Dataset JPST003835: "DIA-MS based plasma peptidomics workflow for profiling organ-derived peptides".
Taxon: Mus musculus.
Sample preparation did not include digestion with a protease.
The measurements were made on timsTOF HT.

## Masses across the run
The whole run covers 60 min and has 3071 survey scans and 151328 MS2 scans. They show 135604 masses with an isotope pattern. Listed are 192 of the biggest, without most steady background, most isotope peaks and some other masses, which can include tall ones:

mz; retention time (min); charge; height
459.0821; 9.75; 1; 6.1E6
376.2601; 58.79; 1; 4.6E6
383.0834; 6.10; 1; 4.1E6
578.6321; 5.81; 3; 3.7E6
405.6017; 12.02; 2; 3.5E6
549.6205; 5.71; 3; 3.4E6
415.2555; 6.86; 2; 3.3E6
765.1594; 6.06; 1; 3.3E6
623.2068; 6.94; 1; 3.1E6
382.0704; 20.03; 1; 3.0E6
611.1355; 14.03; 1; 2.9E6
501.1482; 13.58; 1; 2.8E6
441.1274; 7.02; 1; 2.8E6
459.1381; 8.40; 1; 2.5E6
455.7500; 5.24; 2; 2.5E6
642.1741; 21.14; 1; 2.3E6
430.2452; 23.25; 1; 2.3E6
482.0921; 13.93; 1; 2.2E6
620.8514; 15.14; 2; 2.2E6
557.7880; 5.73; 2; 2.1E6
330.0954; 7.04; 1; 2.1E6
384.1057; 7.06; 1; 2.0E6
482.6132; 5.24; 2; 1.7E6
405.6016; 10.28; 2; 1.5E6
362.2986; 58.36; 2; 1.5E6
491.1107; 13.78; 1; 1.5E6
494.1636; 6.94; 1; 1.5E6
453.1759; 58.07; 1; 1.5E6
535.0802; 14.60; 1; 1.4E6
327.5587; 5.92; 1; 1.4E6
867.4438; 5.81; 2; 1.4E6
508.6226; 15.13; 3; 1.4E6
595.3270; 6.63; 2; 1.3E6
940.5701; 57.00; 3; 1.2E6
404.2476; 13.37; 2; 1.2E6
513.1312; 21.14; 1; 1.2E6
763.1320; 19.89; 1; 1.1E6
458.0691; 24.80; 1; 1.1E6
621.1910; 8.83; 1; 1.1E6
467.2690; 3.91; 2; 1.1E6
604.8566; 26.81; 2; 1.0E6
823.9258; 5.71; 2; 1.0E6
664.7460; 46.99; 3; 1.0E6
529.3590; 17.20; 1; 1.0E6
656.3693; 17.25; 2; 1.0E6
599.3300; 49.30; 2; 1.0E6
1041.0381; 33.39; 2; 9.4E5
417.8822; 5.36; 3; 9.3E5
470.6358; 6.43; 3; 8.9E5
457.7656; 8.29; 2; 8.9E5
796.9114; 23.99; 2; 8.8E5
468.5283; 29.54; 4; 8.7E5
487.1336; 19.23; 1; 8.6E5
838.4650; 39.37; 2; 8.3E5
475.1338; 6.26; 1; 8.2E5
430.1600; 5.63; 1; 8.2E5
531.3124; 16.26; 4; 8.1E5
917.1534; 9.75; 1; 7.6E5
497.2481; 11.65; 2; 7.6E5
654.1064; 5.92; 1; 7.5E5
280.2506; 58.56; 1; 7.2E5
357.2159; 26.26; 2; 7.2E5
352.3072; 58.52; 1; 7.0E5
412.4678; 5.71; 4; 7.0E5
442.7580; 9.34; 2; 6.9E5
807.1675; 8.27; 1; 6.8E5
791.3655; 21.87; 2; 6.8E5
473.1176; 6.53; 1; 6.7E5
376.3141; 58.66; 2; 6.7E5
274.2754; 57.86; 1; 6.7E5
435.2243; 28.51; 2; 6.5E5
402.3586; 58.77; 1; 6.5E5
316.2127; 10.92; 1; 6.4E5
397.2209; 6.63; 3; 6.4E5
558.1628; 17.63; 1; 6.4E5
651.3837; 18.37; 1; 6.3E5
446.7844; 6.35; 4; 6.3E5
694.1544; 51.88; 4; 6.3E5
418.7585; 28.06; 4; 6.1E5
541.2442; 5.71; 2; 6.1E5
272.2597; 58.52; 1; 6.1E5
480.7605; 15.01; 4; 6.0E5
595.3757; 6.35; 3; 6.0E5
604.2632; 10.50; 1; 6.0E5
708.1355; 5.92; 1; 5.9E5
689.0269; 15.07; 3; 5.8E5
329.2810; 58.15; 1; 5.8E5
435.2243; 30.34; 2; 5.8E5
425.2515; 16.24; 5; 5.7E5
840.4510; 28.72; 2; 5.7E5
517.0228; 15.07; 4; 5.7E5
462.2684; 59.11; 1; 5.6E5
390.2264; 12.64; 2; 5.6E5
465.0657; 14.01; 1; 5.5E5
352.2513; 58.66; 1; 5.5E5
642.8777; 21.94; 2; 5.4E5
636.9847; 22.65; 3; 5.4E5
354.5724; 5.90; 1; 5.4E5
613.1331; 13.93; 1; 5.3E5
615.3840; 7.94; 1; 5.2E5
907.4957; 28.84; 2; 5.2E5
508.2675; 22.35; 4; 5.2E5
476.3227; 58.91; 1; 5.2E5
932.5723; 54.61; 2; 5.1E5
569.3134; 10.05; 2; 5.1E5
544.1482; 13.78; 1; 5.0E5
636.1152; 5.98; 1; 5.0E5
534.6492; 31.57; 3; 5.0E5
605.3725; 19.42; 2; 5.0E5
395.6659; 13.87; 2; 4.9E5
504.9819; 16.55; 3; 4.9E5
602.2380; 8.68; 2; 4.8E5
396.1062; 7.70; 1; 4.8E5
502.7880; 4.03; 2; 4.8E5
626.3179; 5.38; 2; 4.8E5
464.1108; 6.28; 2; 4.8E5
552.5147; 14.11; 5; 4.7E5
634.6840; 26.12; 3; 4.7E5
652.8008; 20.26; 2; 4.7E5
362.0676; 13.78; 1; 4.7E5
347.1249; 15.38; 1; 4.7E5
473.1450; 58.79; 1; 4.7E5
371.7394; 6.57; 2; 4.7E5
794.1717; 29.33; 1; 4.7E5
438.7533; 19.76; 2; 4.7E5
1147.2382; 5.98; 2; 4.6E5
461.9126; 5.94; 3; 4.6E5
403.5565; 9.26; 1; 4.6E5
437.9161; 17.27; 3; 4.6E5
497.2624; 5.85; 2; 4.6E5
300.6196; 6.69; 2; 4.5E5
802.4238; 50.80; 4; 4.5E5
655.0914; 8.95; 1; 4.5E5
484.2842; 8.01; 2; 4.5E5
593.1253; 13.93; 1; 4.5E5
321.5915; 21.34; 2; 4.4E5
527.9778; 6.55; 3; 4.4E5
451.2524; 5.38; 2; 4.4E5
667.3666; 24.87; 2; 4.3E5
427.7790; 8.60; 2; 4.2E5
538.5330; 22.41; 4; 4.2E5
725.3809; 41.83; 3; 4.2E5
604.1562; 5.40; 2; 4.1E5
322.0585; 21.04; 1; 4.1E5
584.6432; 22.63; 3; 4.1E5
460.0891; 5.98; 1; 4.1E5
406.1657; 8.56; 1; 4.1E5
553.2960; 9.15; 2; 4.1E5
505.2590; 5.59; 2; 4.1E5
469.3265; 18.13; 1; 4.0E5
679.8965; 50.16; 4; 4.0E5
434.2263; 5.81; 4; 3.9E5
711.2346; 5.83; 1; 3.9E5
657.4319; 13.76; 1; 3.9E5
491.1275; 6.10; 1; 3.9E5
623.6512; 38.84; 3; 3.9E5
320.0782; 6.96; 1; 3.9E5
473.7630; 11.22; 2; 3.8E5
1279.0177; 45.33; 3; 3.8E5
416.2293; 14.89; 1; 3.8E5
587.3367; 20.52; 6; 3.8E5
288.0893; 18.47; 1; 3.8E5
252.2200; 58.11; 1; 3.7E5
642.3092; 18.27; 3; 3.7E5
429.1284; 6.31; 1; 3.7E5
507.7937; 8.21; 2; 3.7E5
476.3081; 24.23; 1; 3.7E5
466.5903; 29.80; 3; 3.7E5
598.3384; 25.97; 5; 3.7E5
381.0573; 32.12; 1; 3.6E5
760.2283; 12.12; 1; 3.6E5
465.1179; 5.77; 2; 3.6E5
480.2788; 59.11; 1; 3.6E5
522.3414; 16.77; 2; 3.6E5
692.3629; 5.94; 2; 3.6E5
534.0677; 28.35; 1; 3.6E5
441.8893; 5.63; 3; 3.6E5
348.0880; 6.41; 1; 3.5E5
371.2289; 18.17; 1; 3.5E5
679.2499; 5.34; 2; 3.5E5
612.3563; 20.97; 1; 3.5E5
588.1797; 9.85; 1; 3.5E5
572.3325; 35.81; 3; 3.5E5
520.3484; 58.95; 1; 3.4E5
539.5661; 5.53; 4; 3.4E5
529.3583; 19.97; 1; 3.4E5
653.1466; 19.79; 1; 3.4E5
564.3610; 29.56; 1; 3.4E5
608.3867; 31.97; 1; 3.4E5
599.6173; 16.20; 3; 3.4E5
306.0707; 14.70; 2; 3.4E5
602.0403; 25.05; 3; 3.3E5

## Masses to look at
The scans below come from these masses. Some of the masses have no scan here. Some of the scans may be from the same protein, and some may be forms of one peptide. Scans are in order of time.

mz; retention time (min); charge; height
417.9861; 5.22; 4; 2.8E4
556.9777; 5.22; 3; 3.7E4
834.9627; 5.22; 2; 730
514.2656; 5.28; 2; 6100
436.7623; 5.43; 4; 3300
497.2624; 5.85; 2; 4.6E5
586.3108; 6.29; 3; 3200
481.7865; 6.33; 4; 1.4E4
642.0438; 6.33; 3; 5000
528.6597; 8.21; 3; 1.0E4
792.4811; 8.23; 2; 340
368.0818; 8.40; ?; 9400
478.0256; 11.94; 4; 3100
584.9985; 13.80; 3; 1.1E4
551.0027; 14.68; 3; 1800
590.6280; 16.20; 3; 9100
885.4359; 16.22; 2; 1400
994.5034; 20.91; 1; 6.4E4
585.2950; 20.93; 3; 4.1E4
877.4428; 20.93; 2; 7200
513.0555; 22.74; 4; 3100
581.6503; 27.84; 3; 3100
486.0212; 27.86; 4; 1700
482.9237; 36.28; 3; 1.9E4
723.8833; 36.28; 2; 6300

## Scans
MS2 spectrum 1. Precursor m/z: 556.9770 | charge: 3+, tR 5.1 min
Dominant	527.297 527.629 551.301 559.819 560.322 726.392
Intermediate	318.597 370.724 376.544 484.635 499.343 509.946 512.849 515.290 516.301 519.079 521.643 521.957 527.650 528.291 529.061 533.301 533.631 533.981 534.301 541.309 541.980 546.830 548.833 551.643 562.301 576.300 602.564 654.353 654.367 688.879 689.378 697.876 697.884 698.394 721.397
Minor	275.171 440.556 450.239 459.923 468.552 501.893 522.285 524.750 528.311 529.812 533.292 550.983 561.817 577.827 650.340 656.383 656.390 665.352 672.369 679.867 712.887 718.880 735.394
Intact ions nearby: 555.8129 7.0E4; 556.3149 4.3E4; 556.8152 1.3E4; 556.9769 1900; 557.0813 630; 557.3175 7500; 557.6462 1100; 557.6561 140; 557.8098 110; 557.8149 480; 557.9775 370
Best candidate: RAPPETRVSQGKSGKA - 90%
From: Thiosulfate sulfurtransferase (Tst, P52196)
Interpreted peaks: b5 (551.301); y11²⁺ iso1 (560.322); y11²⁺ (559.819); b14²⁺ (726.392); b13-NH3²⁺ (689.378); b12²⁺ (654.367); y14²⁺ (721.397); b13-H2O²⁺ (688.879); b13²⁺ (697.876); y3 (275.171); y14-NH3²⁺ (712.887); b5-H2O (533.292); prec-H2O³⁺ (550.983)

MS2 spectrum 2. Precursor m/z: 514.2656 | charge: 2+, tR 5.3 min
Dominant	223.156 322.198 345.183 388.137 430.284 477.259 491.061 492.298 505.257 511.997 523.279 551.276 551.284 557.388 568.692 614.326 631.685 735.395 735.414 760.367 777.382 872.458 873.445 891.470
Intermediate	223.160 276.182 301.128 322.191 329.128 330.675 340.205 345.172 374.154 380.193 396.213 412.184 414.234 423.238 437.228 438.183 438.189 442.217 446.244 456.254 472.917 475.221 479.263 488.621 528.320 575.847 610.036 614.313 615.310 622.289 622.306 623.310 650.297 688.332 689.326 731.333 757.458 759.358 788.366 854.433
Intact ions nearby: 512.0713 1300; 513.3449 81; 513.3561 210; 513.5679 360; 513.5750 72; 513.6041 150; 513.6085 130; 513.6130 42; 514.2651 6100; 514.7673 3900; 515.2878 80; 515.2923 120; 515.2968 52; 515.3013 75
Best candidate: HIYHHALH - 99%
From: Eukaryotic translation initiation factor 3 subunit C (Eif3c, Q8R1B4)
Interpreted peaks: y6 (777.382); y4 (477.259); a4 (523.279); prec-H2O²⁺ (505.257); b4 (551.276); a2 (223.156); b7 (872.458); YHH internal (438.189); y3-H2O (322.191); y5 (614.313); b7-H2O (854.433); b6²⁺ (380.193); b5 (688.332)

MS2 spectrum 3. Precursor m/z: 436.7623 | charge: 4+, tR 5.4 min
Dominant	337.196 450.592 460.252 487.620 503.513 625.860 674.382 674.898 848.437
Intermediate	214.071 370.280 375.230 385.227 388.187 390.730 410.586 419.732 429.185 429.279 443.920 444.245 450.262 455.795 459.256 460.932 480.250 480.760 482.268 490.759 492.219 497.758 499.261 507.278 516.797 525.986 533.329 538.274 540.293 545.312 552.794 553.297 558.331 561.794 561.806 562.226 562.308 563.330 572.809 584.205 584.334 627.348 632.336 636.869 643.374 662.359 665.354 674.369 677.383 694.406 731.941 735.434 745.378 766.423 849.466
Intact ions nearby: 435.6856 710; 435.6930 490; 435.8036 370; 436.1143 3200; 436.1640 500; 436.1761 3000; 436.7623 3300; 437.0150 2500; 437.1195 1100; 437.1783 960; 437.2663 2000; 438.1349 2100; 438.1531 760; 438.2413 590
Best candidate: AVLLPKKTESHHKAKG - 99%
From: Histone H2A type 2-A (Hist2h2aa1, Q6GSS7) (or a close relative)
Interpreted peaks: y12²⁺ (674.382); y11²⁺ (625.860); y13³⁺ (487.620); y15³⁺ (558.331); y9²⁺ (497.758); y10-NH3²⁺ (553.297); y10-H2O²⁺ (552.794); b13²⁺ (735.434); y10²⁺ iso1 (562.308); y10²⁺ (561.806); y6 (677.383)

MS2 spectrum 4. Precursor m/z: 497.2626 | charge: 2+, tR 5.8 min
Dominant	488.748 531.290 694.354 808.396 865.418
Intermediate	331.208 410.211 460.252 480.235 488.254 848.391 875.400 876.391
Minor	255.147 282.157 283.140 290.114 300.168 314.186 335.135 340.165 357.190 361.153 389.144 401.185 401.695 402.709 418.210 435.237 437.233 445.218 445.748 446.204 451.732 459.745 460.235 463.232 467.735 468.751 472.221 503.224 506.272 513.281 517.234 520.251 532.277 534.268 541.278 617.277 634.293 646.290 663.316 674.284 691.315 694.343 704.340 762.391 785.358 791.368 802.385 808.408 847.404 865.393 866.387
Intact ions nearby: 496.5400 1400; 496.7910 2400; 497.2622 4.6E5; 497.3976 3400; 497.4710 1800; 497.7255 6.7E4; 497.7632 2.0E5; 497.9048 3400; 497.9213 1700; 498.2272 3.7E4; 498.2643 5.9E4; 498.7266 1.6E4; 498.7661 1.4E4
Best candidate: KGNYAERVG - 99%
From: Histone H2A type 2-A (Hist2h2aa1, Q6GSS7) (or a close relative)
Interpreted peaks: y8 (865.418); y5 (531.290); prec-NH3²⁺ (488.748); y7 (808.396); y6 (694.354); y4 (460.252); b7²⁺ (410.211); prec-H2O²⁺ (488.254); y3 (331.208); y8-NH3 (848.391); y7-NH3 (791.368); b4-NH3 (446.204); b7-NH3 (802.385); b4 (463.232); b5 (534.268); b6 (663.316); b3 (300.168); b3-NH3 (283.140); a4 (435.237); GNY internal (335.135); b8²⁺ (459.745); y8-H2O (847.404); b7-NH3²⁺ (401.695); y3-NH3 (314.186); AER internal (357.190); b6-NH3 (646.290); a5 (506.272); YAER internal (520.251); b3-H2O (282.157); b4-H2O (445.218); y5-H2O (513.281)

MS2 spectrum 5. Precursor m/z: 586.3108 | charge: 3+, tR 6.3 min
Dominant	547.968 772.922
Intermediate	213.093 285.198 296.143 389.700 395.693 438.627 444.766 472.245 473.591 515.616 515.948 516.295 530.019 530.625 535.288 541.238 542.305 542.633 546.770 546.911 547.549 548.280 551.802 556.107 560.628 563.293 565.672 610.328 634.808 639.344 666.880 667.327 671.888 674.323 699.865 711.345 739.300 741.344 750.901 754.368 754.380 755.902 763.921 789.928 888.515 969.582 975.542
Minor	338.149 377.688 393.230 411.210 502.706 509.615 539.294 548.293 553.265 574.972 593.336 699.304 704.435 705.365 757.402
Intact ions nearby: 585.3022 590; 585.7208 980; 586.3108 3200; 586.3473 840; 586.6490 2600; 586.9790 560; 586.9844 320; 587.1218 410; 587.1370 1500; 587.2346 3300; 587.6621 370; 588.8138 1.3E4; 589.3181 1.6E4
Best candidate: DPPDQKTSPSGKSATLK - 90%
From: DNA repair nuclease/redox regulator APEX1 (Apex1, P28352)
Interpreted peaks: y16³⁺ (547.968); y15²⁺ (772.922); y15³⁺ iso1 (515.948); y15-H2O²⁺ (763.921); y15³⁺ (515.616); y9²⁺ (444.766); y13²⁺ (666.880); y9 (888.515); y10 (975.542); y7 (704.435)

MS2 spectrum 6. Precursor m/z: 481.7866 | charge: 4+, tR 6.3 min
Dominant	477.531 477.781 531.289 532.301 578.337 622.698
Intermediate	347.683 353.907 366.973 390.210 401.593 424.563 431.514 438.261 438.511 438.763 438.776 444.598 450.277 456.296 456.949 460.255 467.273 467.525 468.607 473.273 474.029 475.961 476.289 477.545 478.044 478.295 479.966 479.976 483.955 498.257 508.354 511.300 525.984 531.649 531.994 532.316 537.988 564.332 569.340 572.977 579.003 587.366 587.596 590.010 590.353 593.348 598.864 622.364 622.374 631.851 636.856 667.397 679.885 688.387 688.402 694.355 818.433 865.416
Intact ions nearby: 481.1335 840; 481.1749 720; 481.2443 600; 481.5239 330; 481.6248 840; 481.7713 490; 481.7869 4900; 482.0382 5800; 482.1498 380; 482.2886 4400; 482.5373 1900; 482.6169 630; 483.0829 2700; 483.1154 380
Relative to scan 4, the neutral mass is about 930.61 Da heavier. Shared peaks include that scan's y4, y5, y6 and y8.
Best candidate: RVHRLLRKGNYAERVG - 99%
From: Histone H2A type 2-A (Hist2h2aa1, Q6GSS7) (or a close relative)
Interpreted peaks: prec-NH3⁴⁺ (477.531); prec-NH3⁴⁺ iso1 (477.781); y5 (531.289); y8 (865.416); b11-H2O²⁺ (688.402); y4 (460.255); y15³⁺ (590.010); y6²⁺ (347.683); b4-NH3 (532.316); y12-NH3²⁺ (679.885); y11²⁺ (631.851); y13³⁺ (511.300); y12²⁺ (688.387); b8³⁺ (353.907); y6 (694.355)

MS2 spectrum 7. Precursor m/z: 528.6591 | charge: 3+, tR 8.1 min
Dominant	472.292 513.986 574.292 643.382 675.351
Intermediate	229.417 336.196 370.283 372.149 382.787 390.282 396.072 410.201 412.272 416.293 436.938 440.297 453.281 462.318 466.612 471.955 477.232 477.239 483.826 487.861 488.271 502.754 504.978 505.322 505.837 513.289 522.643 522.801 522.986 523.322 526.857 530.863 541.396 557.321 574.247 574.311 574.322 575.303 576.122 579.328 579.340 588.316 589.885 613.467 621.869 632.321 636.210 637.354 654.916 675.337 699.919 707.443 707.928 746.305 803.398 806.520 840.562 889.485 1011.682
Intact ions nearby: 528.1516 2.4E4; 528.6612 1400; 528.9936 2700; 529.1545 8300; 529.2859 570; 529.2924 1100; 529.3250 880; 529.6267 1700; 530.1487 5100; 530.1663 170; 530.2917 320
Best candidate: AVKKIKLQTPASGRS - 99%
From: Peroxiredoxin-like 2A (Prxl2a, Q9CYH2)
Interpreted peaks: y6 (574.292); y12²⁺ (643.382); y13³⁺ iso1 (472.292); b9²⁺ (505.837); prec-NH3³⁺ iso1 (523.322); y11²⁺ (579.340); y13³⁺ (471.955); y8 (803.398); y14³⁺ (504.978); prec-NH3³⁺ (522.986); y7 (675.337); b11²⁺ (589.885); y13²⁺ (707.443); KKI internal (370.283); y10²⁺ (522.801); y5 (477.239)

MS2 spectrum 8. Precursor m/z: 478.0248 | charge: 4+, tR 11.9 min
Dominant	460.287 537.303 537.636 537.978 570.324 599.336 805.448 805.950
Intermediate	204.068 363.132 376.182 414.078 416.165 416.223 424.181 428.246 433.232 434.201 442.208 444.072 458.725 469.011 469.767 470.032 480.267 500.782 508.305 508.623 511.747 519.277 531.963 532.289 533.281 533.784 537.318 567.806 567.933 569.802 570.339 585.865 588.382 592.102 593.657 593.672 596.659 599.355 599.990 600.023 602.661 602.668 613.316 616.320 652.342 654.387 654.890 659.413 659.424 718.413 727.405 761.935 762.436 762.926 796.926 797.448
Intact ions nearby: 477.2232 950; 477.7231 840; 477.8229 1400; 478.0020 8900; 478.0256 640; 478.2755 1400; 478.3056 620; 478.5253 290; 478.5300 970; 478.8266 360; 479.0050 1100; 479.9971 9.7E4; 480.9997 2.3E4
Best candidate: LSVSSQHRGQGIAKALTR - 99%
From: N-acetyltransferase 8F1 (Nat8f1, Q9JIZ0) (or a close relative)
Interpreted peaks: y17³⁺ (599.336); y15²⁺ iso1 (805.950); y15³⁺ iso1 (537.636); y15²⁺ (805.448); y15³⁺ (537.303); y16³⁺ (570.324); y4 (460.287); y13²⁺ (718.413); y5 (588.382); y14²⁺ iso1 (762.436); y14²⁺ (761.935); y6 (659.424); y12²⁺ (654.387); b13-H2O²⁺ (652.342); y11²⁺ (585.865); y15-NH3²⁺ (796.926)

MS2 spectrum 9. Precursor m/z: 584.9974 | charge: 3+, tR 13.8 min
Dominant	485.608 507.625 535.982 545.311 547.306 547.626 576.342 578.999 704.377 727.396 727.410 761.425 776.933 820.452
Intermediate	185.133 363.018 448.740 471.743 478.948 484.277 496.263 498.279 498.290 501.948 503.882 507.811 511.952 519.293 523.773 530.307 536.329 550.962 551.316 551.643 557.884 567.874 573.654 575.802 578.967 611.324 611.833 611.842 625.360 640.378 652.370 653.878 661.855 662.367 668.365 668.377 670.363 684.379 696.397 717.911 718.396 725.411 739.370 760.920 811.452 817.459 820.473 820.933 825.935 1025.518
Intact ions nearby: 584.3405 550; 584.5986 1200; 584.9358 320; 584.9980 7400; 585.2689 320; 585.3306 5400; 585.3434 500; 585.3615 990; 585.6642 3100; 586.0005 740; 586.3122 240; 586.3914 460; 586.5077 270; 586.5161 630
Compared with scan 8, this peptide measures about 156.10 Da lighter. Shifted by that mass, divided by the ion's charge: that scan's y11²⁺ to 507.811 (y10²⁺ here), y12²⁺ to 576.342 (y11²⁺ here), y13²⁺ to 640.378 (y12²⁺ here), y15²⁺ to 727.396 (y14²⁺ here), y17³⁺ to 547.306 (y16³⁺ here).
Best candidate: LSVSSQHRGQGIAKALT - 99%
From: N-acetyltransferase 8F1 (Nat8f1, Q9JIZ0) (or a close relative)
Interpreted peaks: y14²⁺ (727.396); y16³⁺ (547.306); y16²⁺ (820.452); y15²⁺ (776.933); prec-H2O³⁺ (578.999); y11²⁺ (576.342); y14-H2O²⁺ (718.396); b14²⁺ (725.411); b15²⁺ (760.920); y10²⁺ (507.811); y16-H2O²⁺ (811.452); b16²⁺ (817.459); y12²⁺ (640.378); b7 (739.370)

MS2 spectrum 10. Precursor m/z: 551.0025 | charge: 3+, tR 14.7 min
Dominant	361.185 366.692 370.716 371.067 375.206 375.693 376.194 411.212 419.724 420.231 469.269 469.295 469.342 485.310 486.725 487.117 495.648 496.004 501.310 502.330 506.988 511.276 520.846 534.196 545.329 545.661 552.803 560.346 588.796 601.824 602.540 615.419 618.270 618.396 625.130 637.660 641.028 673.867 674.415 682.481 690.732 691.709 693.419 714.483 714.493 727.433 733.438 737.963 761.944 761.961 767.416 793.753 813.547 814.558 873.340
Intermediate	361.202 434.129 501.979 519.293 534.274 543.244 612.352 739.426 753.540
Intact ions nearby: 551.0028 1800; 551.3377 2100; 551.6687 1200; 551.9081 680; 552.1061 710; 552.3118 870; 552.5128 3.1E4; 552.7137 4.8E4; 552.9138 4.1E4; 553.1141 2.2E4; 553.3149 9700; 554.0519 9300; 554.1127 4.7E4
Best candidate: KGTEITHAVVIKKLN - 99%
From: Eukaryotic translation initiation factor 3 subunit C (Eif3c, Q8R1B4)
Interpreted peaks: prec-NH3³⁺ iso1 (545.661); prec-NH3³⁺ (545.329); b8²⁺ (419.724); y5 (615.419); y13²⁺ (733.438); y4 (502.330); y14²⁺ (761.944); b7 (767.416); b8-NH3²⁺ (411.212); y11²⁺ (618.396); b7-NH3²⁺ (375.693); y7 (813.547); y4-NH3 (485.310); y6 (714.483); b7-H2O²⁺ (375.206); y12-NH3²⁺ (674.415)

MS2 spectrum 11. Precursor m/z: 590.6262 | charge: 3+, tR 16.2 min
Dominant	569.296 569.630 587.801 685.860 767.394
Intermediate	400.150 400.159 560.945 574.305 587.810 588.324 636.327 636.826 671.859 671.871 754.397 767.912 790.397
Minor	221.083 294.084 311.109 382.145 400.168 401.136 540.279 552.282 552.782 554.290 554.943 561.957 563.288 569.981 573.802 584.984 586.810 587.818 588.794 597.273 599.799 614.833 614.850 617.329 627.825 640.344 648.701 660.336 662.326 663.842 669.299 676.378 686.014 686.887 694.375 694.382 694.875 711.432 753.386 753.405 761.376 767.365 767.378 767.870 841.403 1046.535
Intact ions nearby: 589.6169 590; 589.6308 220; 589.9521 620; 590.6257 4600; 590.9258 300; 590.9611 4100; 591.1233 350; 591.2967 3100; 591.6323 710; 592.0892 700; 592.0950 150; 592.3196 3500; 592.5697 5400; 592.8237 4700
Best candidate: KGNYAERVGAGAPVYM[Oxidation]A - 90%
From: Histone H2A type 2-A (Hist2h2aa1, Q6GSS7) (or a close relative)
Interpreted peaks: b14²⁺ (685.860); b15²⁺ (767.394); prec-CH4SO³⁺ iso1 (569.630); prec-CH4SO³⁺ (569.296); b12²⁺ (587.801); b13²⁺ iso1 (636.826); b13²⁺ (636.327); y3 (400.150); b10 (1046.535); b11²⁺ iso1 (552.782); b11²⁺ (552.282); y3-H2O (382.145); y7-CH4SO (660.336)

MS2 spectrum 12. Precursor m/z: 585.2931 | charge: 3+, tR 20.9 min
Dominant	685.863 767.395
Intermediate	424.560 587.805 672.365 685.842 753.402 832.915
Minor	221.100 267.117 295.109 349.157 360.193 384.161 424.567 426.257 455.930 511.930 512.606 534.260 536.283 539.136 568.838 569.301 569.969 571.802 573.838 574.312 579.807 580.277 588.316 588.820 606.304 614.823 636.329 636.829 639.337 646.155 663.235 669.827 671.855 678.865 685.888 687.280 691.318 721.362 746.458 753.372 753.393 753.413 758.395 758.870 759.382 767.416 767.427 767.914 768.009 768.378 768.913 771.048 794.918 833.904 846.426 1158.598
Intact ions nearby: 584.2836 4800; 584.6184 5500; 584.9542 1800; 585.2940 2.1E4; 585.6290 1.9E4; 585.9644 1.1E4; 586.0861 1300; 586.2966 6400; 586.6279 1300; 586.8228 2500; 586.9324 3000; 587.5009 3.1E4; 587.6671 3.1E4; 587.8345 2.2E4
Against scan 11, this peptide measures about 16.00 Da lighter. Shared peaks include scan 11's b12²⁺, b13²⁺, b14²⁺ and b15²⁺. Shifted by that mass: scan 11's y3 to 384.161.
Best candidate: KGNYAERVGAGAPVYMA - 90%
From: Histone H2A type 2-A (Hist2h2aa1, Q6GSS7) (or a close relative)
Interpreted peaks: b15²⁺ (767.395); b14²⁺ (685.863); b16²⁺ (832.915); b12²⁺ (587.805); b13²⁺ iso1 (636.829); b13²⁺ (636.329); y2 (221.100); PVY internal (360.193); b15-NH3²⁺ (758.870); b5 (534.260); b15-H2O²⁺ (758.395); y3 (384.161); y5 (580.277)

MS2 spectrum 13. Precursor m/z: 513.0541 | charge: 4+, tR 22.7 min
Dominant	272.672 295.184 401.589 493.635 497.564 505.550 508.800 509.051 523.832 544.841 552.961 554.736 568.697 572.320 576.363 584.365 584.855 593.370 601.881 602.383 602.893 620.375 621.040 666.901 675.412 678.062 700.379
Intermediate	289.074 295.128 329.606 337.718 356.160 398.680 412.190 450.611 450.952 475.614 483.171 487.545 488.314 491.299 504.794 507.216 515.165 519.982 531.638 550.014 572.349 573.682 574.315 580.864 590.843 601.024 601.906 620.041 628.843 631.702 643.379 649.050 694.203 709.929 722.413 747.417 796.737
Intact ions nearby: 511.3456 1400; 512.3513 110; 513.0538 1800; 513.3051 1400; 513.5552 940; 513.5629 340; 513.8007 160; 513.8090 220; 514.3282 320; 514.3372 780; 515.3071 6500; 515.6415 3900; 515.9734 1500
Best candidate: SSRAGLQFPVGRVHRLLR - 90%
From: Histone H2A type 2-A (Hist2h2aa1, Q6GSS7) (or a close relative)
Interpreted peaks: y10²⁺ iso1 (602.383); y10-NH3²⁺ (593.370); y10²⁺ (601.881); b7 (700.379); y10³⁺ (401.589); y11-NH3²⁺ (666.901); y11²⁺ (675.412); b6 (572.320); prec-NH3⁴⁺ iso1 (509.051); y9-NH3²⁺ (544.841); prec-NH3⁴⁺ (508.800); b12²⁺ (628.843); y11³⁺ (450.611); y15³⁺ (573.682)

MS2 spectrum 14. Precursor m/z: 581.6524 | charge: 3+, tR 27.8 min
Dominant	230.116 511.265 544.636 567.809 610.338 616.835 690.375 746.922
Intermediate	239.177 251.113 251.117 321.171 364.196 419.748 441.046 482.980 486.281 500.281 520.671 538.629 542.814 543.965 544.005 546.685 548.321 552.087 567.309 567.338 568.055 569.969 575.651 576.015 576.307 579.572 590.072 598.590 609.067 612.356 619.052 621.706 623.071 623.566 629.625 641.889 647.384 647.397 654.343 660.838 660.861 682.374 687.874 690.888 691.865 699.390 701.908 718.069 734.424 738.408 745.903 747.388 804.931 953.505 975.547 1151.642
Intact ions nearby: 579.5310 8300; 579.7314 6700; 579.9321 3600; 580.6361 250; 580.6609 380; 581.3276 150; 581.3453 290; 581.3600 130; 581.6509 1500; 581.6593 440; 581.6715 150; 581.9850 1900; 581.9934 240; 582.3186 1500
Best candidate: [Acetyl]-AHIFVYGTLKRGQPN - 90%
From: Gamma-glutamylaminecyclotransferase (Ggact, Q923B0)
Interpreted peaks: y12²⁺ (690.375); y13²⁺ (746.922); b4 (511.265); y11²⁺ (616.835); y2 (230.116); b5 (610.338); y6 (699.390); b3 (364.196); y13-NH3²⁺ (738.408); y14³⁺ (543.965); y9-NH3 (953.505); y10²⁺ (567.309); y6-NH3 (682.374); prec-H2O³⁺ (575.651); b2 (251.113)

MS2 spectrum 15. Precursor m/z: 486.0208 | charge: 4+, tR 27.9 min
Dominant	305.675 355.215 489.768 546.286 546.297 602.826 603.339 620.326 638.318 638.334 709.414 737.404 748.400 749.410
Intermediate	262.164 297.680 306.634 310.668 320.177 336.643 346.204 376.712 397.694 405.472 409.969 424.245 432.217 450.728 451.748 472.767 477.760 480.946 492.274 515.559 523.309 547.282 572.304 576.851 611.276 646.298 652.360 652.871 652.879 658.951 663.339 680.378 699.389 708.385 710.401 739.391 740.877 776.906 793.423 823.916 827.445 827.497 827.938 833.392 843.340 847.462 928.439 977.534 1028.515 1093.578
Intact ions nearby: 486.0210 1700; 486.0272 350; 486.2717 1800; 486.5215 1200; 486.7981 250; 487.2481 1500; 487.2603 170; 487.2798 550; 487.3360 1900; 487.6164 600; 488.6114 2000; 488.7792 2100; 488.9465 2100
Best candidate: GHRTVSVLNGGFRNWLK - 90%
From: Thiosulfate sulfurtransferase (Tst, P52196)
Interpreted peaks: b7 (737.404); y9²⁺ (546.286); y10²⁺ (602.826); b6 (638.334); b6-H2O (620.326); b14²⁺ (748.400); y5-NH3 (699.389); y8 (977.534); b14-H2O²⁺ (739.391); b6-H2O²⁺ (310.668); y11²⁺ (652.360)

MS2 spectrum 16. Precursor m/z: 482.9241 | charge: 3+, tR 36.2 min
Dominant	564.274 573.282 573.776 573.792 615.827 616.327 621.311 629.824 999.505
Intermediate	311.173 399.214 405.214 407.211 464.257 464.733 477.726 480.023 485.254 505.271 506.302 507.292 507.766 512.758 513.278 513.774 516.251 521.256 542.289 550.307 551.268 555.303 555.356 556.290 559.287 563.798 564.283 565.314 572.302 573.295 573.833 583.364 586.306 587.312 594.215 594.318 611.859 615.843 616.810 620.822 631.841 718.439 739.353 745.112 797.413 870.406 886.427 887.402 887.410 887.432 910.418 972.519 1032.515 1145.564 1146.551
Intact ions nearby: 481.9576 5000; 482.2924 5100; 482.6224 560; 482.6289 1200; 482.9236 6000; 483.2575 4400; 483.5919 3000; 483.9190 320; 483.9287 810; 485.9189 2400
Best candidate: MKFAYRFSNLLG - 99%
From: Periodic tryptophan protein 2 homolog (Pwp2, Q8BU03)
Interpreted peaks: b10²⁺ (629.824); b9²⁺ (573.282); b10-NH3²⁺ (621.311); b9-H2O²⁺ (564.274); b10-H2O²⁺ (620.822); b9 (1145.564); b3 (407.211); b6²⁺ (399.214); b8²⁺ (516.251); b6 (797.413); y8²⁺ (485.254); y10²⁺ (594.318)

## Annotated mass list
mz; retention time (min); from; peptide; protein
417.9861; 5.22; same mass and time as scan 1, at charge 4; RAPPETRVSQGKSGKA; Tst
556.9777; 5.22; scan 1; RAPPETRVSQGKSGKA; Tst
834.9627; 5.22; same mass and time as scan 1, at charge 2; RAPPETRVSQGKSGKA; Tst
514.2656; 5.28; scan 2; HIYHHALH; Eif3c
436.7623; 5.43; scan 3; AVLLPKKTESHHKAKG; Hist2h2aa1 (or a close relative)
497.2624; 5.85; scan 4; KGNYAERVG; Hist2h2aa1 (or a close relative)
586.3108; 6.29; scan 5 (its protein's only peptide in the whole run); DPPDQKTSPSGKSATLK; Apex1 (rests on one peptide)
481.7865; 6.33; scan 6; RVHRLLRKGNYAERVG; Hist2h2aa1 (or a close relative)
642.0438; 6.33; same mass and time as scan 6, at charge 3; RVHRLLRKGNYAERVG; Hist2h2aa1 (or a close relative)
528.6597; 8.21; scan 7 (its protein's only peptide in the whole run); AVKKIKLQTPASGRS; Prxl2a (rests on one peptide)
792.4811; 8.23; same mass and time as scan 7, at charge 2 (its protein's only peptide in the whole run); AVKKIKLQTPASGRS; Prxl2a (rests on one peptide)
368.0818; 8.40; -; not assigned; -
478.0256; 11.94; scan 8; LSVSSQHRGQGIAKALTR; Nat8f1 (or a close relative)
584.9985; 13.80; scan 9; LSVSSQHRGQGIAKALT; Nat8f1 (or a close relative)
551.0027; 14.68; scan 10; KGTEITHAVVIKKLN; Eif3c
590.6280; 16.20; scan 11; KGNYAERVGAGAPVYM[Oxidation]A; Hist2h2aa1 (or a close relative)
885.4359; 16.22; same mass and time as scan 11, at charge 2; KGNYAERVGAGAPVYM[Oxidation]A; Hist2h2aa1 (or a close relative)
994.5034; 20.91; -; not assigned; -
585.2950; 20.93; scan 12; KGNYAERVGAGAPVYMA; Hist2h2aa1 (or a close relative)
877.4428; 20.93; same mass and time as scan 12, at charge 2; KGNYAERVGAGAPVYMA; Hist2h2aa1 (or a close relative)
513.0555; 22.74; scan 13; SSRAGLQFPVGRVHRLLR; Hist2h2aa1 (or a close relative)
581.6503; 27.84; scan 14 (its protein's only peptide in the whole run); [Acetyl]-AHIFVYGTLKRGQPN; Ggact (rests on one peptide)
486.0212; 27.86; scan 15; GHRTVSVLNGGFRNWLK; Tst
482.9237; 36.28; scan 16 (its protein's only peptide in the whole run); MKFAYRFSNLLG; Pwp2 (rests on one peptide)
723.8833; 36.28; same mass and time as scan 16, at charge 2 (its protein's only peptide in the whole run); MKFAYRFSNLLG; Pwp2 (rests on one peptide)

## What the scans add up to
- Scans 1 and 15: 2 peptides of Thiosulfate sulfurtransferase (Tst, P52196). These scans cover residues 120-136 and 282-297 of its 297 residues.
- Scans 2 and 10: 2 peptides of Eukaryotic translation initiation factor 3 subunit C (Eif3c, Q8R1B4). These scans cover residues 318-332 and 570-577 of its 911 residues.
- Scans 3, 4, 6, 11, 12 and 13: 5 peptides of Histone H2A type 2-A (Hist2h2aa1, Q6GSS7). These scans cover residues 19-53 and 114-129 of its 130 residues. Each could also come from a close relative.
- Scans 8 and 9: 2 peptides of N-acetyltransferase 8F1 (Nat8f1, Q9JIZ0). These scans cover residues 142-159 of its 222 residues. Each could also come from a close relative.